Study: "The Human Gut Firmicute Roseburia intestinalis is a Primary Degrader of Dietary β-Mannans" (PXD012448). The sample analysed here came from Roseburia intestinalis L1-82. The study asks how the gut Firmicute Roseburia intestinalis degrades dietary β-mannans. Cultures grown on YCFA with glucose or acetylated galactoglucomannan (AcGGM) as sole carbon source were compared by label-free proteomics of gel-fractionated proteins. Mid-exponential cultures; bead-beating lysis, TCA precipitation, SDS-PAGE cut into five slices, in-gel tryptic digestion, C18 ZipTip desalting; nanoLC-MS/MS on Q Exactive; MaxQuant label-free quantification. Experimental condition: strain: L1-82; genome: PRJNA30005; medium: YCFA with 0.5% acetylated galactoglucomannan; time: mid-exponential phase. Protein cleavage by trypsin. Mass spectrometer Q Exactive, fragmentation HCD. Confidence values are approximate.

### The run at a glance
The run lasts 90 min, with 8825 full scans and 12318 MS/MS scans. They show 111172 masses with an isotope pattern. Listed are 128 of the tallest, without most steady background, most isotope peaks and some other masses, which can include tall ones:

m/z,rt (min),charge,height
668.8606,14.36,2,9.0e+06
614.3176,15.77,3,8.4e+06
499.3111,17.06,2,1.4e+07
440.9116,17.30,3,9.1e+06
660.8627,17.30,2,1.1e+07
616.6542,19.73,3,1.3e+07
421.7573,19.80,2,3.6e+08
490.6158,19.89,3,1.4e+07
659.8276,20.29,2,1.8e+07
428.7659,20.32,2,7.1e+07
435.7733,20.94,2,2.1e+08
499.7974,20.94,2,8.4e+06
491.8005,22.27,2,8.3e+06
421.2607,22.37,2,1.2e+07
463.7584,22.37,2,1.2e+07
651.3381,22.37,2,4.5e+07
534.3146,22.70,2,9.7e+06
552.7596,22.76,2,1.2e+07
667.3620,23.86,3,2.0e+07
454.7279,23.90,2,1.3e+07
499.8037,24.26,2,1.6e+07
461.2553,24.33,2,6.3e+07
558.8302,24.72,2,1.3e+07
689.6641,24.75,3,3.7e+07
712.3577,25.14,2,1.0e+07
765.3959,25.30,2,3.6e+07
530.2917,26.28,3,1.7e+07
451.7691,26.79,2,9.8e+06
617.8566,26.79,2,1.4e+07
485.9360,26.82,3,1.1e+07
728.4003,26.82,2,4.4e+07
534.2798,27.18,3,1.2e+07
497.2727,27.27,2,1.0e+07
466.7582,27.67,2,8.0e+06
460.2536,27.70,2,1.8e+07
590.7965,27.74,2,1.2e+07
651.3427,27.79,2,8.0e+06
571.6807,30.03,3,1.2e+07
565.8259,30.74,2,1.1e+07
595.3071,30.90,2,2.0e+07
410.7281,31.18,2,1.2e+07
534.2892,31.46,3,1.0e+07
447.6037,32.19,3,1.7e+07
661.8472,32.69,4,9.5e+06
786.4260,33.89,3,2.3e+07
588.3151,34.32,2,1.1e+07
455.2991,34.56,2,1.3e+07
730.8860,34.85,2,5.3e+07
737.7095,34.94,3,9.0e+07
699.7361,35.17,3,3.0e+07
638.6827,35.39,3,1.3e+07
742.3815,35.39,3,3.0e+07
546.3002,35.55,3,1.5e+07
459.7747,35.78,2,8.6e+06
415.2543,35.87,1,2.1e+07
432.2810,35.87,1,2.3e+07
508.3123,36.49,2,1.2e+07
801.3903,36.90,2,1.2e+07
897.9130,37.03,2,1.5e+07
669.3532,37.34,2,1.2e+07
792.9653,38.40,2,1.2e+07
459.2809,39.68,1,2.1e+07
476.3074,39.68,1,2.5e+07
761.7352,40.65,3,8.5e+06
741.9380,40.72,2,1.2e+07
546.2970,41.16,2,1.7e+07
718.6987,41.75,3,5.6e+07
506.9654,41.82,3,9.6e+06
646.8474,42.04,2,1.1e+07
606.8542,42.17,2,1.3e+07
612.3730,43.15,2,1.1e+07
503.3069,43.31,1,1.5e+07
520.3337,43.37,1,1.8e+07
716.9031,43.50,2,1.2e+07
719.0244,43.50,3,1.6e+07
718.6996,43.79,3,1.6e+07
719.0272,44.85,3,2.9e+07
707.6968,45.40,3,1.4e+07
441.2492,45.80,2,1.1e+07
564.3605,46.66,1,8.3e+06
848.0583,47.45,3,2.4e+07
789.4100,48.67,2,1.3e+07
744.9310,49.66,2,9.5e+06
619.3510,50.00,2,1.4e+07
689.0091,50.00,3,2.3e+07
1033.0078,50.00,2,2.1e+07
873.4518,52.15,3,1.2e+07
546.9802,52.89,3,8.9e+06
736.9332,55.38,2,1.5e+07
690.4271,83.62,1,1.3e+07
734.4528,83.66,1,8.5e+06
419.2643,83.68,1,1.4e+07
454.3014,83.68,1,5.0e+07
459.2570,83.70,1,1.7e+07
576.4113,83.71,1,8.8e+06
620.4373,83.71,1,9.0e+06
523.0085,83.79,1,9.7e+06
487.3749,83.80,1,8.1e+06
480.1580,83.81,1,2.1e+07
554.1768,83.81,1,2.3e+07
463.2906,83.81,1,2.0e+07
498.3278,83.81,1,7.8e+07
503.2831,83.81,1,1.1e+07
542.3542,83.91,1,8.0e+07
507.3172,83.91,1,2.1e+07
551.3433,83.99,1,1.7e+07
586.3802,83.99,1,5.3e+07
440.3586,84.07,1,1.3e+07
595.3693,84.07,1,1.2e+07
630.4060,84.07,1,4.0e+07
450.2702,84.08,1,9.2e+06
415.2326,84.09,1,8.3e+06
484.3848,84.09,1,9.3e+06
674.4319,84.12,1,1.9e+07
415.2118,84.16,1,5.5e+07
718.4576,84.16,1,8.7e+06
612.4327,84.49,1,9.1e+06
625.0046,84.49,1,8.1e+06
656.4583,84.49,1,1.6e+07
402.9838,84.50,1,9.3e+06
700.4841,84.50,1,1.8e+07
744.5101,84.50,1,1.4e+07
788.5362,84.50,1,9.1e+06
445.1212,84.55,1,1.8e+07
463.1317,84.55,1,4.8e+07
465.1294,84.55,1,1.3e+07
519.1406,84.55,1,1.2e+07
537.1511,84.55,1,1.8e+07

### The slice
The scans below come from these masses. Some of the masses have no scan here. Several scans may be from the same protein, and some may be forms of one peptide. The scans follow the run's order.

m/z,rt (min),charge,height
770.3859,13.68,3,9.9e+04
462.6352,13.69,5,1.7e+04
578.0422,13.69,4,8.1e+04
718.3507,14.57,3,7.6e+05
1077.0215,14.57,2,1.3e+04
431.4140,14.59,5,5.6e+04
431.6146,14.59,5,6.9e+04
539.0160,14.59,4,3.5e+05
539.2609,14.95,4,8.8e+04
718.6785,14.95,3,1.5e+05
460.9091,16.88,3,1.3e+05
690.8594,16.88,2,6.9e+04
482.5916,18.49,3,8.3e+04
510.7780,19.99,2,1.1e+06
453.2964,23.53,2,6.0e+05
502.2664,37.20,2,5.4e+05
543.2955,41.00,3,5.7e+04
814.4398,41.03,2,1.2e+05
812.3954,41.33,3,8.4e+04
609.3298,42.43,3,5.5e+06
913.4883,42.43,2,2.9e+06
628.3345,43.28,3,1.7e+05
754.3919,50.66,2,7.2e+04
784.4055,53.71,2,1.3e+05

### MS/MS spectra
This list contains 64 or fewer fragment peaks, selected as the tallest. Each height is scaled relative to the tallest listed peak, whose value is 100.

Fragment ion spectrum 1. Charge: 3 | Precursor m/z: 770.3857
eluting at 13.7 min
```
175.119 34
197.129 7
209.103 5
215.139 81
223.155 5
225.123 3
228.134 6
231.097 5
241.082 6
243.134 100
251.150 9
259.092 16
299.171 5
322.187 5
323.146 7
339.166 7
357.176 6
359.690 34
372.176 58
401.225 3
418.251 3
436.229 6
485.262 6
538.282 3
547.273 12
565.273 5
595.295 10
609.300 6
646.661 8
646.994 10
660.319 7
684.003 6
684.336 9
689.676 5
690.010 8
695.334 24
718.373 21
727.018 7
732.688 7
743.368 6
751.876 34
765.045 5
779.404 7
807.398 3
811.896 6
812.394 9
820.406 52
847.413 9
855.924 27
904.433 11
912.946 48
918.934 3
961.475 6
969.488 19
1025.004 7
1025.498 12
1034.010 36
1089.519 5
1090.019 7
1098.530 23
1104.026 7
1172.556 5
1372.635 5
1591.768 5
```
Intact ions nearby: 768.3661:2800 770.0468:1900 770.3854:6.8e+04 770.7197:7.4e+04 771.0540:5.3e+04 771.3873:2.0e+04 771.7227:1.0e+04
Assignment: IEELNAHLAENKNDYHSRR
Assignment confidence: confident, 99%
Lower-ranked matches: n/a
Protein: Small ribosomal subunit protein uS15 (rpsO, C7GDK1)
Explained peaks: 175.119 y1; 209.103 internal AH; 215.139 a2; 223.155 internal HL-CO; 225.123 b2-H2O; 228.134 internal LN; 231.097 internal EE-CO; 241.082 internal EE-H2O; 243.134 b2; 251.150 internal HL; 259.092 internal EE; 299.171 internal LNA; 322.187 internal AHL; 323.146 internal NAH; 339.166 internal ELN-H2O; 357.176 internal ELN; 359.690 y5(2+); 372.176 b3; 401.225 y3-NH3; 418.251 y3; 436.229 internal LNAH; 485.262 b4; 595.295 y9(2+); 646.661 y16(3+); 646.994 y16(3+) isotope; 689.676 y17(3+); 690.010 y17(3+) isotope; 695.334 y11(2+); 718.373 y5; 732.688 y18(3+); 743.368 y12-NH3(2+); 751.876 y12(2+); 779.404 a7; 807.398 b7; 811.896 y13-NH3(2+); 812.394 y13-NH3(2+) isotope; 820.406 y13(2+); 847.413 y14-NH3(2+); 855.924 y14(2+); 904.433 y15-NH3(2+); 912.946 y15(2+); 969.488 y16(2+); 1025.004 y17-H2O(2+); 1025.498 y17-NH3(2+); 1034.010 y17(2+); 1089.519 y18-H2O(2+); 1090.019 y18-NH3(2+); 1098.530 y18(2+); 1172.556 y9-NH3; 1372.635 y11-NH3; 1591.768 b14

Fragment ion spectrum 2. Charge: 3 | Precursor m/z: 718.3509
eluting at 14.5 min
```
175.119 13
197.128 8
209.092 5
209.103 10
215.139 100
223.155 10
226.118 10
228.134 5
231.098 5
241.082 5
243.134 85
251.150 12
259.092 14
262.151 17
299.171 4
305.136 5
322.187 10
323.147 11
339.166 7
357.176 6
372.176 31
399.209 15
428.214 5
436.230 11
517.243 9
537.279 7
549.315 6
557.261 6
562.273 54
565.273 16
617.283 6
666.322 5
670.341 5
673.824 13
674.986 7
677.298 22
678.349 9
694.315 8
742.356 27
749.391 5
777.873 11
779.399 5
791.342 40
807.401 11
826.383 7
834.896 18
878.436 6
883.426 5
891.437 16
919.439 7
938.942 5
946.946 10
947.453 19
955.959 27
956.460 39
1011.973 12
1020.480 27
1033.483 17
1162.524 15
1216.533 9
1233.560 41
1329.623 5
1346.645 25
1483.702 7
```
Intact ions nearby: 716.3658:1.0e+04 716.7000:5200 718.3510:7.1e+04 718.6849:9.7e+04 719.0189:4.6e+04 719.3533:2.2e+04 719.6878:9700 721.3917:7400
Compared with scan 1, the neutral mass is about 156.10 Da lighter. Shared peaks include that scan's b2, b3, b7 and y1. Moved by the same mass, divided by the ion's charge: that scan's y3 to 262.151 (y2 here), y5 to 562.273 (y4 here), y9(2+) to 517.243 (y8(2+) here), y11(2+) to 617.283 (y10(2+) here), y12(2+) to 673.824 (y11(2+) here).
Assignment: IEELNAHLAENKNDYHSR
Assignment confidence: confident, 99%
Lower-ranked matches: n/a
Protein: Small ribosomal subunit protein uS15 (rpsO, C7GDK1)
Explained peaks: 175.119 y1; 209.103 internal AH; 215.139 a2; 223.155 internal HL-CO; 228.134 internal LN; 231.098 internal EE-CO; 241.082 internal EE-H2O; 243.134 b2; 251.150 internal HL; 259.092 internal EE; 262.151 y2; 299.171 internal LNA; 322.187 internal AHL; 323.147 internal NAH; 339.166 internal ELN-H2O; 357.176 internal ELN; 372.176 b3; 399.209 y3; 428.214 internal ELNA; 436.230 internal LNAH; 517.243 y8(2+); 562.273 y4; 617.283 y10(2+); 670.341 b6; 673.824 y11(2+); 677.298 y5; 742.356 y12(2+); 777.873 y13(2+); 791.342 y6; 807.401 b7; 826.383 y14-NH3(2+); 834.896 y14(2+); 891.437 y15(2+); 919.439 y7; 946.946 y16-H2O(2+); 947.453 y16-NH3(2+); 955.959 y16(2+); 956.460 y16(2+) isotope; 1011.973 y17-NH3(2+); 1020.480 y17(2+); 1033.483 y8; 1162.524 y9; 1216.533 y10-NH3; 1233.560 y10; 1329.623 y11-NH3; 1346.645 y11; 1483.702 y12

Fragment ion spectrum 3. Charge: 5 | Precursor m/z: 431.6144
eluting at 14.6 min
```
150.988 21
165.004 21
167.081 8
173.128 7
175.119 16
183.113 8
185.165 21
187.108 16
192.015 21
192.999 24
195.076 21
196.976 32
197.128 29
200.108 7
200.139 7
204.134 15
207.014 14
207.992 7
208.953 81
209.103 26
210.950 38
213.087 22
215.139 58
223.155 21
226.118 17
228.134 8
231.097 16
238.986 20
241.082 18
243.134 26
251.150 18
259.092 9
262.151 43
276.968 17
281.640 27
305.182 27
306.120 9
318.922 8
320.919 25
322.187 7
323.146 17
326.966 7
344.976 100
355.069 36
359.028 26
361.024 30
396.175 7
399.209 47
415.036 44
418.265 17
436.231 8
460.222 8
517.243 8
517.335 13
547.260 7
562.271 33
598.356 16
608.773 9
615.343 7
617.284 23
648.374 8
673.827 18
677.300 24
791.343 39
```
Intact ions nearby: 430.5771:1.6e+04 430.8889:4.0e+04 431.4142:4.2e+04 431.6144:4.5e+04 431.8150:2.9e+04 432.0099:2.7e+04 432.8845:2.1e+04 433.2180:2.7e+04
Assignment: IEELNAHLAENKNDYHSR picked at isotope +1
Assignment confidence: fairly confident, 95%
Lower-ranked matches: n/a
Protein: Small ribosomal subunit protein uS15 (rpsO, C7GDK1)
Explained peaks: 175.119 y1; 200.108 y3(2+); 215.139 a2; 243.134 b2; 262.151 y2; 281.640 y4(2+); 322.187 internal AHL; 323.146 internal NAH; 396.175 y6(2+); 399.209 y3; 436.231 internal LNAH; 460.222 y7(2+); 517.243 y8(2+); 562.271 y4; 608.773 y10-NH3(2+); 617.284 y10(2+); 673.827 y11(2+); 677.300 y5; 791.343 y6

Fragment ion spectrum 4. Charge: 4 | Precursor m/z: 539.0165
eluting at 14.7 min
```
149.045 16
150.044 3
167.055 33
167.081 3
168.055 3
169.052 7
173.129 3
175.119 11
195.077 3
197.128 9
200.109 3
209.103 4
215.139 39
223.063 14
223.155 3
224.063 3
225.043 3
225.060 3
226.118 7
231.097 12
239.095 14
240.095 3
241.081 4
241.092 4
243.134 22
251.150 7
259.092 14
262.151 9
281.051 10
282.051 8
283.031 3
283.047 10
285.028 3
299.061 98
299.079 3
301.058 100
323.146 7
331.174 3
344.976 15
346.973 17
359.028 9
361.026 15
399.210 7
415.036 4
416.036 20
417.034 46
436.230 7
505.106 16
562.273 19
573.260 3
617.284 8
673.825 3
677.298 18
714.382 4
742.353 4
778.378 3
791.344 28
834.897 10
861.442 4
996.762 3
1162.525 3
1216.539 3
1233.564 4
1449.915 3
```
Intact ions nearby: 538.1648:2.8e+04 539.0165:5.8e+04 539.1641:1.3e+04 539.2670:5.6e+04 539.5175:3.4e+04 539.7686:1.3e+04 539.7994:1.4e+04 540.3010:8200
Same neutral mass as scan 2, at another charge and at about the same time. Recurring here: scan 2's y5, y6, y9, y10, y10(2+), y11(2+), y12(2+) and y14(2+).
Assignment: IEELNAHLAENKNDYHSR
Assignment confidence: confident, 99%
Lower-ranked matches: n/a
Protein: Small ribosomal subunit protein uS15 (rpsO, C7GDK1)
Explained peaks: 175.119 y1; 200.109 y3(2+); 215.139 a2; 243.134 b2; 262.151 y2; 323.146 internal NAH; 399.210 y3; 436.230 internal LNAH; 562.273 y4; 617.284 y10(2+); 673.825 y11(2+); 677.298 y5; 742.353 y12(2+); 791.344 y6; 834.897 y14(2+); 1162.525 y9; 1216.539 y10-NH3; 1233.564 y10

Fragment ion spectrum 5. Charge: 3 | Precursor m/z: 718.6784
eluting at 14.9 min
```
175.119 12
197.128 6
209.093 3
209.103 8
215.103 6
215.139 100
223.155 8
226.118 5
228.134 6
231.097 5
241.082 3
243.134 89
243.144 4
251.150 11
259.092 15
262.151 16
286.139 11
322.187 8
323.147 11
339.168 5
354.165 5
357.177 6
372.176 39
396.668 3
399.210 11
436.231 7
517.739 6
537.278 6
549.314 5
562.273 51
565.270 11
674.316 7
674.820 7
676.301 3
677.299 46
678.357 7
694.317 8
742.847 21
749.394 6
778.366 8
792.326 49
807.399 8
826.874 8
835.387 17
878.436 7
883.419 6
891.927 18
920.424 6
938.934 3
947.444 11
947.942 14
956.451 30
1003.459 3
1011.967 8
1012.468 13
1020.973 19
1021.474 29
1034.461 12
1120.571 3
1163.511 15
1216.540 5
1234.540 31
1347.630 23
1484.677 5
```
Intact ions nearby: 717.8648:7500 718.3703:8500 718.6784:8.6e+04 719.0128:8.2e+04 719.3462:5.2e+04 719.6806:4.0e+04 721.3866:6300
Against scan 4, the neutral mass is about 0.98 Da heavier. The peaks in common include that scan's b2, y1, y2, y3, y4 and y5. Shifted by that mass, divided by the ion's charge: scan 4's y6 to 792.326, y9 to 1163.511, y10 to 1234.540, y11(2+) to 674.316, y12(2+) to 742.847.
Assignment: IEELNAHLAENKN[Deamidated]DYHSR
Assignment confidence: confident, 99%
Lower-ranked matches: n/a
Protein: Small ribosomal subunit protein uS15 (rpsO, C7GDK1)
Explained peaks: 175.119 y1; 209.103 internal AH; 215.139 a2; 223.155 internal HL-CO; 228.134 internal LN; 231.097 internal EE-CO; 241.082 internal EE-H2O; 243.134 b2; 243.144 internal NK; 251.150 internal HL; 259.092 internal EE; 262.151 y2; 322.187 internal AHL; 323.147 internal NAH; 339.168 internal ELN-H2O; 354.165 b3-H2O; 357.177 internal ELN; 372.176 b3; 396.668 y6(2+); 399.210 y3; 436.231 internal LNAH; 517.739 y8(2+); 562.273 y4; 674.316 y11(2+); 674.820 y11(2+) isotope; 677.299 y5; 742.847 y12(2+); 778.366 y13(2+); 792.326 y6; 807.399 b7; 826.874 y14-NH3(2+); 835.387 y14(2+); 883.419 y15-NH3(2+); 891.927 y15(2+); 920.424 y7; 947.444 y16-H2O(2+); 947.942 y16-NH3(2+); 956.451 y16(2+); 1011.967 y17-H2O(2+); 1012.468 y17-NH3(2+); 1020.973 y17(2+); 1021.474 y17(2+) isotope; 1034.461 y8; 1120.571 b10; 1163.511 y9; 1216.540 y10-H2O; 1234.540 y10; 1347.630 y11; 1484.677 y12

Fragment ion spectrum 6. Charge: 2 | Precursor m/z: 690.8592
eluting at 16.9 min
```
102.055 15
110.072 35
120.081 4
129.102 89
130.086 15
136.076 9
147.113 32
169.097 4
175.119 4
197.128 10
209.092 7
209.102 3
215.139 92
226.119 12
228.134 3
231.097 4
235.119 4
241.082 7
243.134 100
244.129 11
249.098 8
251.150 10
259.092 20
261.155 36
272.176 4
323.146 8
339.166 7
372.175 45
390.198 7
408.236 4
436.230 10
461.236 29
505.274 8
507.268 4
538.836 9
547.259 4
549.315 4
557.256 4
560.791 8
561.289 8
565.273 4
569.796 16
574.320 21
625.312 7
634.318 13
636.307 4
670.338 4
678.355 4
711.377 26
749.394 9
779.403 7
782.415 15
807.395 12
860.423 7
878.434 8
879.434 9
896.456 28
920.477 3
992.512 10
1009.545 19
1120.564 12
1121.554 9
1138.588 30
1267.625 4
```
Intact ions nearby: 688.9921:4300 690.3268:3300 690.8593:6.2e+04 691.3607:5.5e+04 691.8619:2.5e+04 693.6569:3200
Compared with scan 2, this peptide measures about 772.33 Da lighter. The peaks in common include scan 2's b2, b3, b6 and b7. Shifted by that mass: that scan's y7 to 147.113 (y1 here), y8 to 261.155 (y2 here), y9 to 390.198 (y3 here), y10 to 461.236 (y4 here), y11 to 574.320 (y5 here).
Assignment: IEELNAHLAENK
Assignment confidence: confident, 99%
Lower-ranked matches: n/a
Protein: Small ribosomal subunit protein uS15 (rpsO, C7GDK1)
Explained peaks: 102.055 E immonium; 110.072 H immonium; 129.102 y1-H2O; 130.086 y1-NH3; 147.113 y1; 209.102 internal AH; 215.139 a2; 228.134 internal LN; 231.097 internal EE-CO; 241.082 internal EE-H2O; 243.134 b2; 244.129 y2-NH3; 251.150 internal HL; 259.092 internal EE; 261.155 y2; 323.146 internal NAH; 372.175 b3; 390.198 y3; 436.230 internal LNAH; 461.236 y4; 505.274 y9(2+); 560.791 b10(2+); 561.289 y10-NH3(2+); 569.796 y10(2+); 574.320 y5; 625.312 y11-H2O(2+); 634.318 y11(2+); 670.338 b6; 711.377 y6; 779.403 a7; 782.415 y7; 807.395 b7; 879.434 y8-NH3; 896.456 y8; 920.477 b8; 992.512 y9-NH3; 1009.545 y9; 1120.564 b10; 1121.554 y10-NH3; 1138.588 y10; 1267.625 y11

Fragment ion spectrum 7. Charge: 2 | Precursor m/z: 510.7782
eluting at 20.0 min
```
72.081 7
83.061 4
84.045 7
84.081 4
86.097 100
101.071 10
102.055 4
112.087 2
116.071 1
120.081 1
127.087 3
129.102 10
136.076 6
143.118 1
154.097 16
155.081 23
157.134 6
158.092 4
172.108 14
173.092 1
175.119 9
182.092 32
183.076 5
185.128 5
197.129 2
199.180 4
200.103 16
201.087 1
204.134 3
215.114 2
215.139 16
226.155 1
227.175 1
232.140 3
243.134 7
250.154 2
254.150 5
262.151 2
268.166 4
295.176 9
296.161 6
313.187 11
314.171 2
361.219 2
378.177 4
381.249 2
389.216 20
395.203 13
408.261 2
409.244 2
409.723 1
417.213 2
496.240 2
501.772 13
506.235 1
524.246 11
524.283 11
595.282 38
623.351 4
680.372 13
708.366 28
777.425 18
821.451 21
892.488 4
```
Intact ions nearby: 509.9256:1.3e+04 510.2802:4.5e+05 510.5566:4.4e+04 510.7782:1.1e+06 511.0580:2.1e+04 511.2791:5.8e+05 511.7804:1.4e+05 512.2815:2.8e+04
Assignment: QAIIAEYGR
Assignment confidence: confident, 99%
Lower-ranked matches: n/a
Protein: Small ribosomal subunit protein uS15 (rpsO, C7GDK1)
Explained peaks: 84.045 E-H2O immonium; 86.097 L/I immonium; 101.071 a1; 102.055 E immonium; 112.087 R-NH3 immonium; 136.076 Y immonium; 157.134 internal AI-CO; 158.092 y1-NH3; 172.108 a2; 173.092 internal AE-CO; 175.119 y1; 182.092 b2-H2O; 183.076 b2-NH3; 185.128 internal AI; 199.180 internal II-CO; 200.103 b2; 201.087 internal AE; 215.114 y2-NH3; 227.175 internal II; 232.140 y2; 295.176 b3-H2O; 296.161 b3-NH3; 313.187 b3; 314.171 internal IAE; 378.177 y3-NH3; 395.203 y3; 408.261 b4-H2O; 409.244 b4-NH3; 501.772 prec-H2O(2+); 506.235 y4-H2O; 524.246 y4; 595.282 y5; 708.366 y6; 821.451 y7; 892.488 y8

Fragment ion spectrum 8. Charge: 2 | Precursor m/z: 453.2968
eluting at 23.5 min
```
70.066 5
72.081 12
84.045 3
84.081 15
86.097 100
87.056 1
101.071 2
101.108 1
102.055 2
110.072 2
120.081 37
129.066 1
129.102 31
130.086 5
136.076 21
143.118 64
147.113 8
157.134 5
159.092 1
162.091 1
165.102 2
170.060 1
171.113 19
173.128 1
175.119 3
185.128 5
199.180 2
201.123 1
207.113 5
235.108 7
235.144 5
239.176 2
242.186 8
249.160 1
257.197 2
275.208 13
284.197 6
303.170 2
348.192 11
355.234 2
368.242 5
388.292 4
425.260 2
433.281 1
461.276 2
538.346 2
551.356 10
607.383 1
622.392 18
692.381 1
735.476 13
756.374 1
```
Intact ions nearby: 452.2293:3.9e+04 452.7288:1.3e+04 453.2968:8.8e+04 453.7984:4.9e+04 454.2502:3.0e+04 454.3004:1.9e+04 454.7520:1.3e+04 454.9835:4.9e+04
Assignment: GLLAYLKK
Assignment confidence: confident, 99%
Lower-ranked matches: n/a
Protein: Small ribosomal subunit protein uS15 (rpsO, C7GDK1)
Explained peaks: 84.081 K-NH3 immonium; 86.097 L/I immonium; 101.108 K immonium; 129.102 y1-H2O; 130.086 y1-NH3; 136.076 Y immonium; 143.118 a2; 147.113 y1; 157.134 internal LA-CO; 171.113 b2; 185.128 internal LA; 207.113 internal AY-CO; 235.108 internal AY; 242.186 internal LK; 257.197 y2-H2O; 275.208 y2; 284.197 b3; 348.192 internal LAY; 355.234 b4; 368.242 y6(2+); 388.292 y3; 461.276 internal LLAY; 551.356 y4; 622.392 y5; 735.476 y6

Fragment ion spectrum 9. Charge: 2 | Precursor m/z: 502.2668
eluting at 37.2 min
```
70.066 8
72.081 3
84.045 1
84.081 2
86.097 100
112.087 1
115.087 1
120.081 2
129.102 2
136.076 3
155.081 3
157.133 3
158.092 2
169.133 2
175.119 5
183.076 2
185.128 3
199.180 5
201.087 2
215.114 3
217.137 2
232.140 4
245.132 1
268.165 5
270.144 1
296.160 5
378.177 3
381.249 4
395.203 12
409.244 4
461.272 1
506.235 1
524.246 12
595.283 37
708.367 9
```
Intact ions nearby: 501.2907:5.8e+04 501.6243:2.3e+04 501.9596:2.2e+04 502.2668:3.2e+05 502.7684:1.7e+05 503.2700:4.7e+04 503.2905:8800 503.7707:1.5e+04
Compared with scan 7, this peptide measures about 17.02 Da lighter. Recurring here: that scan's y1, y2, y3, y4, y5 and y6. Moved by the same mass: scan 7's b2 to 183.076, b3 to 296.160.
Assignment: [Gln->pyro-Glu]-QAIIAEYGR
Assignment confidence: confident, 99%
Lower-ranked matches: n/a
Protein: Small ribosomal subunit protein uS15 (rpsO, C7GDK1)
Explained peaks: 84.045 a1; 86.097 L/I immonium; 112.087 R-NH3 immonium; 136.076 Y immonium; 155.081 a2; 157.133 internal AI-CO; 158.092 y1-NH3; 175.119 y1; 183.076 b2; 185.128 internal AI; 201.087 internal AE; 215.114 y2-NH3; 232.140 y2; 268.165 a3; 296.160 b3; 378.177 y3-NH3; 381.249 a4; 395.203 y3; 409.244 b4; 506.235 y4-H2O; 524.246 y4; 595.283 y5; 708.367 y6

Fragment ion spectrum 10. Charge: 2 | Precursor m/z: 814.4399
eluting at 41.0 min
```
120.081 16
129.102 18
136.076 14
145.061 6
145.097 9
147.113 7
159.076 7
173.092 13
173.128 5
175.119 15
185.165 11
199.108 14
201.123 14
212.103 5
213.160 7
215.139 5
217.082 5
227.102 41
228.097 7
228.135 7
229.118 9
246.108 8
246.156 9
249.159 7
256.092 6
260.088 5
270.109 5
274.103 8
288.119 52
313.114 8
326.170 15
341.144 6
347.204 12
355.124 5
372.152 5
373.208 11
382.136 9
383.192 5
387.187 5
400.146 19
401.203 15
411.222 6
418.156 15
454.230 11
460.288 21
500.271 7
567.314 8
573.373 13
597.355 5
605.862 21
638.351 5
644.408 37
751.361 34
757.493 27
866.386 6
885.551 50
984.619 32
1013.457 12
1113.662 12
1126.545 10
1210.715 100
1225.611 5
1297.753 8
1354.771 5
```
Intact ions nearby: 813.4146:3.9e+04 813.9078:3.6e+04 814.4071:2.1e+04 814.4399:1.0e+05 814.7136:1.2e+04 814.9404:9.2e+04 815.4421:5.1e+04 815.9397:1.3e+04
Assignment: GDTGSPEVQIAILTAR
Assignment confidence: confident, 99%
Lower-ranked matches: n/a
Protein: Small ribosomal subunit protein uS15 (rpsO, C7GDK1)
Explained peaks: 145.061 a2; 145.097 internal TA-CO; 159.076 internal TG; 173.092 internal TA; 175.119 y1; 199.108 internal PE-CO; 201.123 internal EV-CO; 215.139 internal LT; 217.082 internal DT; 227.102 internal PE; 228.135 internal VQ; 229.118 internal EV; 246.108 a3; 246.156 y2; 256.092 b3-H2O; 274.103 b3; 313.114 b4-H2O; 326.170 internal PEV; 347.204 y3; 400.146 b5-H2O; 418.156 b5; 454.230 internal PEVQ; 460.288 y4; 567.314 internal PEVQI; 573.373 y5; 605.862 y11(2+); 638.351 internal PEVQIA; 644.408 y6; 757.493 y7; 885.551 y8; 984.619 y9; 1113.662 y10; 1210.715 y11; 1297.753 y12; 1354.771 y13

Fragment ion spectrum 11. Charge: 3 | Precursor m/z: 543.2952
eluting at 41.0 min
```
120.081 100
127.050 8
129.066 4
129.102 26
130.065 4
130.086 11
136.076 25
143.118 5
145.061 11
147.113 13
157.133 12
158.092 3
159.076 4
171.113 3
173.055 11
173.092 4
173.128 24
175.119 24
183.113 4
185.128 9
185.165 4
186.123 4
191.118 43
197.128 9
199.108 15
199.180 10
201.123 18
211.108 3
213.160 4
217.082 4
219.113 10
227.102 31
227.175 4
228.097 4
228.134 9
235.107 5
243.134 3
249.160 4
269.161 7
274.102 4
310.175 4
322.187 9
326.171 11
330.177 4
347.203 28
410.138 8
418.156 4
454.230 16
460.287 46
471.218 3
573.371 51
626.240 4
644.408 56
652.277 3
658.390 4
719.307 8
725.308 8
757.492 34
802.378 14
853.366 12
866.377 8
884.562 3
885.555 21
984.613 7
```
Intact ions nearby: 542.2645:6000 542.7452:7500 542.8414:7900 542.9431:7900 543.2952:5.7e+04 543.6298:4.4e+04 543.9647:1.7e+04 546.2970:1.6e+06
The same neutral mass as scan 10, at another charge and at about the same time. The peaks in common include that scan's y1, y3, y4, y5, y6, y7, y8 and y9.
Assignment: GDTGSPEVQIAILTAR
Assignment confidence: confident, 99%
Lower-ranked matches: n/a
Protein: Small ribosomal subunit protein uS15 (rpsO, C7GDK1)
Explained peaks: 145.061 a2; 158.092 y1-NH3; 173.055 b2; 175.119 y1; 274.102 b3; 326.171 internal PEV; 330.177 y3-NH3; 347.203 y3; 418.156 b5; 454.230 internal PEVQ; 460.287 y4; 573.371 y5; 626.240 b7-H2O; 644.408 y6; 725.308 b8-H2O; 757.492 y7; 853.366 b9-H2O; 885.555 y8; 984.613 y9

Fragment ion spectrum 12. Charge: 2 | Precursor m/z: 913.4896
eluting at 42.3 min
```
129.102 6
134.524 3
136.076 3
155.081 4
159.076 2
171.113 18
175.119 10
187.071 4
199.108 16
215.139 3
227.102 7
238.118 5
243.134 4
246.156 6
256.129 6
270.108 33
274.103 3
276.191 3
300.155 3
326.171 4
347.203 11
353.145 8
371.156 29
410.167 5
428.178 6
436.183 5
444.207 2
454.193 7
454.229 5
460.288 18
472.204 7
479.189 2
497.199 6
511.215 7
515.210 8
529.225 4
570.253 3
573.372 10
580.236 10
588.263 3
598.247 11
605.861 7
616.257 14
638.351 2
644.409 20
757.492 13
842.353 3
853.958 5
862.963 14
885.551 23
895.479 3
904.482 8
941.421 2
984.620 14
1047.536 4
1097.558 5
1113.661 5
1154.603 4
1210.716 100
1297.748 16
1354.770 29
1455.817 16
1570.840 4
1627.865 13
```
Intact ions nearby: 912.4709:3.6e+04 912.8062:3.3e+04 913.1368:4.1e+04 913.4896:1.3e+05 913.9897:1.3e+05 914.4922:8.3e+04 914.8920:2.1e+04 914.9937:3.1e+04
Against scan 10, this peptide measures about 198.10 Da heavier. Shared peaks include that scan's y7, y8, y9, y10, y11, y11(2+), y12 and y13. Shifted by that mass: that scan's b3 to 472.204 (b5 here), b5 to 616.257 (b7 here).
Assignment: TPGDTGSPEVQIAILTAR
Assignment confidence: confident, 99%
Lower-ranked matches: n/a
Protein: Small ribosomal subunit protein uS15 (rpsO, C7GDK1)
Explained peaks: 155.081 internal PG; 159.076 internal TG; 171.113 a2; 175.119 y1; 199.108 b2; 215.139 internal LT; 227.102 internal PE; 238.118 b3-H2O; 246.156 y2; 256.129 b3; 270.108 internal PGD; 274.103 internal GDT; 326.171 internal PEV; 347.203 y3; 353.145 b4-H2O; 371.156 b4; 428.178 internal PGDTG; 444.207 a5; 454.193 b5-H2O; 454.229 internal PEVQ; 460.288 y4; 472.204 b5; 511.215 b6-H2O; 515.210 internal PGDTGS; 529.225 b6; 573.372 y5; 588.263 a7; 598.247 b7-H2O; 605.861 y11(2+); 616.257 b7; 638.351 internal PEVQIA; 644.409 y6; 757.492 y7; 842.353 b9; 853.958 y17-H2O(2+); 862.963 y17(2+); 885.551 y8; 904.482 prec-H2O(2+); 941.421 b10; 984.620 y9; 1113.661 y10; 1210.716 y11; 1297.748 y12; 1354.770 y13; 1455.817 y14; 1570.840 y15; 1627.865 y16

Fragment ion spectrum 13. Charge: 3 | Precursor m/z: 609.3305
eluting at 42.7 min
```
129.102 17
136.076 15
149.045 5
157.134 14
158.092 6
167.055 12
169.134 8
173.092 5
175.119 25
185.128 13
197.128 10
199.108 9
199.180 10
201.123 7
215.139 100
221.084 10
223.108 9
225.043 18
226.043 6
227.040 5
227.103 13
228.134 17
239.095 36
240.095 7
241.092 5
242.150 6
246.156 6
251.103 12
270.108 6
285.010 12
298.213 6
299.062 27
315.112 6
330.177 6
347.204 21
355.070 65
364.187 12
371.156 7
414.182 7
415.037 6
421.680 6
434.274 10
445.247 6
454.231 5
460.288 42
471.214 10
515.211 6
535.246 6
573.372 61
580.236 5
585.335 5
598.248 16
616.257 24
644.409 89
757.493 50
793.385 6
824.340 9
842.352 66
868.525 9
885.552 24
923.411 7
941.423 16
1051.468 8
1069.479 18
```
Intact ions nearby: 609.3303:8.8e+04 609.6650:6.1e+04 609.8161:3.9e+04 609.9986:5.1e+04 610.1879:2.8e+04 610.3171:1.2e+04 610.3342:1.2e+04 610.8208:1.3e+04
Same neutral mass as scan 12, at another charge and at about the same time. Shared peaks include that scan's y1, y2, y3, y4, y5, y6, y7 and y8.
Assignment: TPGDTGSPEVQIAILTAR
Assignment confidence: confident, 98%
Lower-ranked matches: n/a
Protein: Small ribosomal subunit protein uS15 (rpsO, C7GDK1)
Explained peaks: 157.134 internal IA-CO; 158.092 y1-NH3; 173.092 internal TA; 175.119 y1; 185.128 internal IA; 197.128 internal LT-H2O; 199.108 b2; 215.139 internal LT; 227.103 internal PE; 228.134 a3; 242.150 internal QI; 246.156 y2; 270.108 internal PGD; 298.213 internal IAI; 330.177 y3-NH3; 347.204 y3; 371.156 b4; 434.274 y8-H2O(2+); 454.231 internal PEVQ; 460.288 y4; 515.211 internal PGDTGS; 573.372 y5; 598.248 b7-H2O; 616.257 b7; 644.409 y6; 757.493 y7; 824.340 b9-H2O; 842.352 b9; 868.525 y8-NH3; 885.552 y8; 923.411 b10-H2O; 941.423 b10; 1051.468 b11-H2O; 1069.479 b11

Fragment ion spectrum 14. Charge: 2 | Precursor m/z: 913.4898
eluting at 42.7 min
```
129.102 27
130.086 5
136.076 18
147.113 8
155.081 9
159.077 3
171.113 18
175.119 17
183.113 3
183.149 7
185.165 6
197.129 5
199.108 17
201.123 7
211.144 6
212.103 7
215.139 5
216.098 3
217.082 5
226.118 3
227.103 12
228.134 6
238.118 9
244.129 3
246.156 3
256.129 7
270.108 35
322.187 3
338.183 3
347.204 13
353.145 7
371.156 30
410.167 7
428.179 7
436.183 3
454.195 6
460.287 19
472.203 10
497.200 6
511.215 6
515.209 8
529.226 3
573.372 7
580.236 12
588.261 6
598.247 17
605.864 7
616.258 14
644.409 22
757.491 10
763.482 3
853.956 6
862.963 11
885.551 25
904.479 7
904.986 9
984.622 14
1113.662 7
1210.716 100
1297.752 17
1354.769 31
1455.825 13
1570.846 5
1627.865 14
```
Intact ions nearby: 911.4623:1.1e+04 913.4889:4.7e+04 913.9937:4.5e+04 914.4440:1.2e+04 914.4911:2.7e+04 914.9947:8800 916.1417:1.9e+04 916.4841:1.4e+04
Same precursor as scan 12 and at about the same time. Recurring here: scan 12's y11, y11(2+), y12, y13, y14, y15, y16 and y17(2+).
Assignment: TPGDTGSPEVQIAILTAR
Assignment confidence: confident, 99%
Lower-ranked matches: n/a
Protein: Small ribosomal subunit protein uS15 (rpsO, C7GDK1)
Explained peaks: 155.081 internal PG; 159.077 internal TG; 171.113 a2; 175.119 y1; 197.129 internal LT-H2O; 199.108 b2; 215.139 internal LT; 217.082 internal DT; 227.103 internal PE; 228.134 a3; 238.118 b3-H2O; 246.156 y2; 256.129 b3; 270.108 internal PGD; 347.204 y3; 353.145 b4-H2O; 371.156 b4; 428.179 internal PGDTG; 454.195 b5-H2O; 460.287 y4; 472.203 b5; 511.215 b6-H2O; 515.209 internal PGDTGS; 529.226 b6; 573.372 y5; 588.261 a7; 598.247 b7-H2O; 605.864 y11(2+); 616.258 b7; 644.409 y6; 757.491 y7; 853.956 y17-H2O(2+); 862.963 y17(2+); 885.551 y8; 904.479 prec-H2O(2+); 904.986 prec-H2O(2+) isotope; 984.622 y9; 1113.662 y10; 1210.716 y11; 1297.752 y12; 1354.769 y13; 1455.825 y14; 1570.846 y15; 1627.865 y16

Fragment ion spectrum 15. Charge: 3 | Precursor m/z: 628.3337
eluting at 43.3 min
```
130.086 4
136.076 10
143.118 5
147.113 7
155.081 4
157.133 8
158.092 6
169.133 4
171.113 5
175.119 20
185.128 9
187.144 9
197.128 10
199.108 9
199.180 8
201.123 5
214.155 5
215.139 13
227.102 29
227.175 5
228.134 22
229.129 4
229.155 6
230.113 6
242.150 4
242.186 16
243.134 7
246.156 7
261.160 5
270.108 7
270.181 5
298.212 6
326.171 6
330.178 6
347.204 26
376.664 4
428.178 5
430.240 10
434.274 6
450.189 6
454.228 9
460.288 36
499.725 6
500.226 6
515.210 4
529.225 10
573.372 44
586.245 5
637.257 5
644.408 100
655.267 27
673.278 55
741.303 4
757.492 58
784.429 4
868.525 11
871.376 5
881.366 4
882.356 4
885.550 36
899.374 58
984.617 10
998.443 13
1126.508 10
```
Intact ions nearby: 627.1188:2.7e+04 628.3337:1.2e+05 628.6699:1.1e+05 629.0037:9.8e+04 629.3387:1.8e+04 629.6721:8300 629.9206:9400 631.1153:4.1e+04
Assignment: [Carbamidomethyl]-TPGDTGSPEVQIAILTAR
Assignment confidence: tentative, 50%
Lower-ranked matches: TPGD[Carbamidomethyl]TGSPEVQIAILTAR (doubtful, 15%); other (doubtful, 35%)
The peaks do not settle the modification site.
Protein: Small ribosomal subunit protein uS15 (rpsO, C7GDK1), if the peptide is right
Explained peaks for the first candidate: 155.081 internal PG; 157.133 internal IA-CO; 158.092 y1-NH3; 175.119 y1; 185.128 internal IA; 187.144 internal LT-CO; 197.128 internal LT-H2O; 199.108 internal PE-CO; 199.180 internal IL-CO; 214.155 internal QI-CO; 215.139 internal LT; 227.102 internal PE; 227.175 internal IL; 228.134 a2; 229.129 y2-NH3; 242.150 internal QI; 246.156 y2; 270.108 internal PGD; 298.212 internal IAI; 326.171 internal PEV; 330.178 y3-NH3; 347.204 y3; 428.178 b4; 434.274 y8-H2O(2+); 454.228 internal PEVQ; 460.288 y4; 515.210 internal PGDTGS; 529.225 b5; 573.372 y5; 586.245 b6; 644.408 y6; 655.267 b7-H2O; 673.278 b7; 757.492 y7; 868.525 y8-NH3; 871.376 a9; 881.366 b9-H2O; 885.550 y8; 899.374 b9; 984.617 y9; 998.443 b10; 1126.508 b11

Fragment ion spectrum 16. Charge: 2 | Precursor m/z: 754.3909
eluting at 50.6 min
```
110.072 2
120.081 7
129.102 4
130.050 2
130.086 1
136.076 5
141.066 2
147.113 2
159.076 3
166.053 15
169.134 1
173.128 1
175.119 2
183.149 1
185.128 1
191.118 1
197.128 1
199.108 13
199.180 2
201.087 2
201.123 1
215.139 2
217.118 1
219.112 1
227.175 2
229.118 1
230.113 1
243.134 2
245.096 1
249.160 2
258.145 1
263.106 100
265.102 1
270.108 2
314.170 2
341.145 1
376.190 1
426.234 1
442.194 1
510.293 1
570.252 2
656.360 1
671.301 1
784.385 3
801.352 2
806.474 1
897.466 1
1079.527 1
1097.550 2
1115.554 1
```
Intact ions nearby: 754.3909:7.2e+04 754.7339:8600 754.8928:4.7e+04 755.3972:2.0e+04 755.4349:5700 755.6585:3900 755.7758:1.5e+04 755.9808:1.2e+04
Assignment: EAPLLDYASGTSRK
Assignment confidence: doubtful, 35%
Lower-ranked matches: TLFDQQVKQSGEK (doubtful, 5%); other (tentative, 60%)
Another sequence also explains some of the peaks.
Protein: Glycoside hydrolase family 42 N-terminal domain-containing protein (ROSINTL182_09626, C7GI54), if the peptide is right
Explained peaks for the first candidate: 129.102 y1-H2O; 130.086 y1-NH3; 136.076 Y immonium; 147.113 y1; 201.087 b2; 784.385 b7-H2O; 1079.527 y10-H2O; 1097.550 y10

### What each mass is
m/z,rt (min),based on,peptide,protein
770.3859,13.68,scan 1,IEELNAHLAENKNDYHSRR,rpsO
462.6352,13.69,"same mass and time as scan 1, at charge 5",IEELNAHLAENKNDYHSRR,rpsO
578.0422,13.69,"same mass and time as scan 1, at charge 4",IEELNAHLAENKNDYHSRR,rpsO
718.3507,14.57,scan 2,IEELNAHLAENKNDYHSR,rpsO
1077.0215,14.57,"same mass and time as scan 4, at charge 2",IEELNAHLAENKNDYHSR,rpsO
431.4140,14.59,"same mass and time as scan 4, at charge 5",IEELNAHLAENKNDYHSR,rpsO
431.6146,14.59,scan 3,IEELNAHLAENKNDYHSR picked at isotope +1,rpsO
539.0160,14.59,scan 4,IEELNAHLAENKNDYHSR,rpsO
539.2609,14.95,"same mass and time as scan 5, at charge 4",IEELNAHLAENKN[Deamidated]DYHSR,rpsO
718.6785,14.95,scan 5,IEELNAHLAENKN[Deamidated]DYHSR,rpsO
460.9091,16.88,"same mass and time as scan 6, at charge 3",IEELNAHLAENK,rpsO
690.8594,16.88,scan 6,IEELNAHLAENK,rpsO
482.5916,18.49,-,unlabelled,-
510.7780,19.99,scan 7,QAIIAEYGR,rpsO
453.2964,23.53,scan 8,GLLAYLKK,rpsO
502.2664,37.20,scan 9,[Gln->pyro-Glu]-QAIIAEYGR,rpsO
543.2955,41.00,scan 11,GDTGSPEVQIAILTAR,rpsO
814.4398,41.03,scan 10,GDTGSPEVQIAILTAR,rpsO
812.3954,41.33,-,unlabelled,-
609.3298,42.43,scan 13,TPGDTGSPEVQIAILTAR,rpsO
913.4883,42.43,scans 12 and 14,TPGDTGSPEVQIAILTAR,rpsO
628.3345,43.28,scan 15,[Carbamidomethyl]-TPGDTGSPEVQIAILTAR (only a guess),"rpsO, if the peptide is right"
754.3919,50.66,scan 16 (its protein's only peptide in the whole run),EAPLLDYASGTSRK (only a guess),"Glycoside hydrolase family 42 N-terminal domain-containing protein (C7GI54), if the peptide is right (rests on one peptide)"
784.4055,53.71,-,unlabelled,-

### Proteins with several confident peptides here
- Scans 1, 2, 3, 4, 5, 6, 7, 8, 9, 10, 11, 12, 13 and 14: 7 peptides of Small ribosomal subunit protein uS15 (rpsO, C7GDK1). These scans cover residues 8-53 and 64-71 of its 88 residues. Scan 15 may belong here too.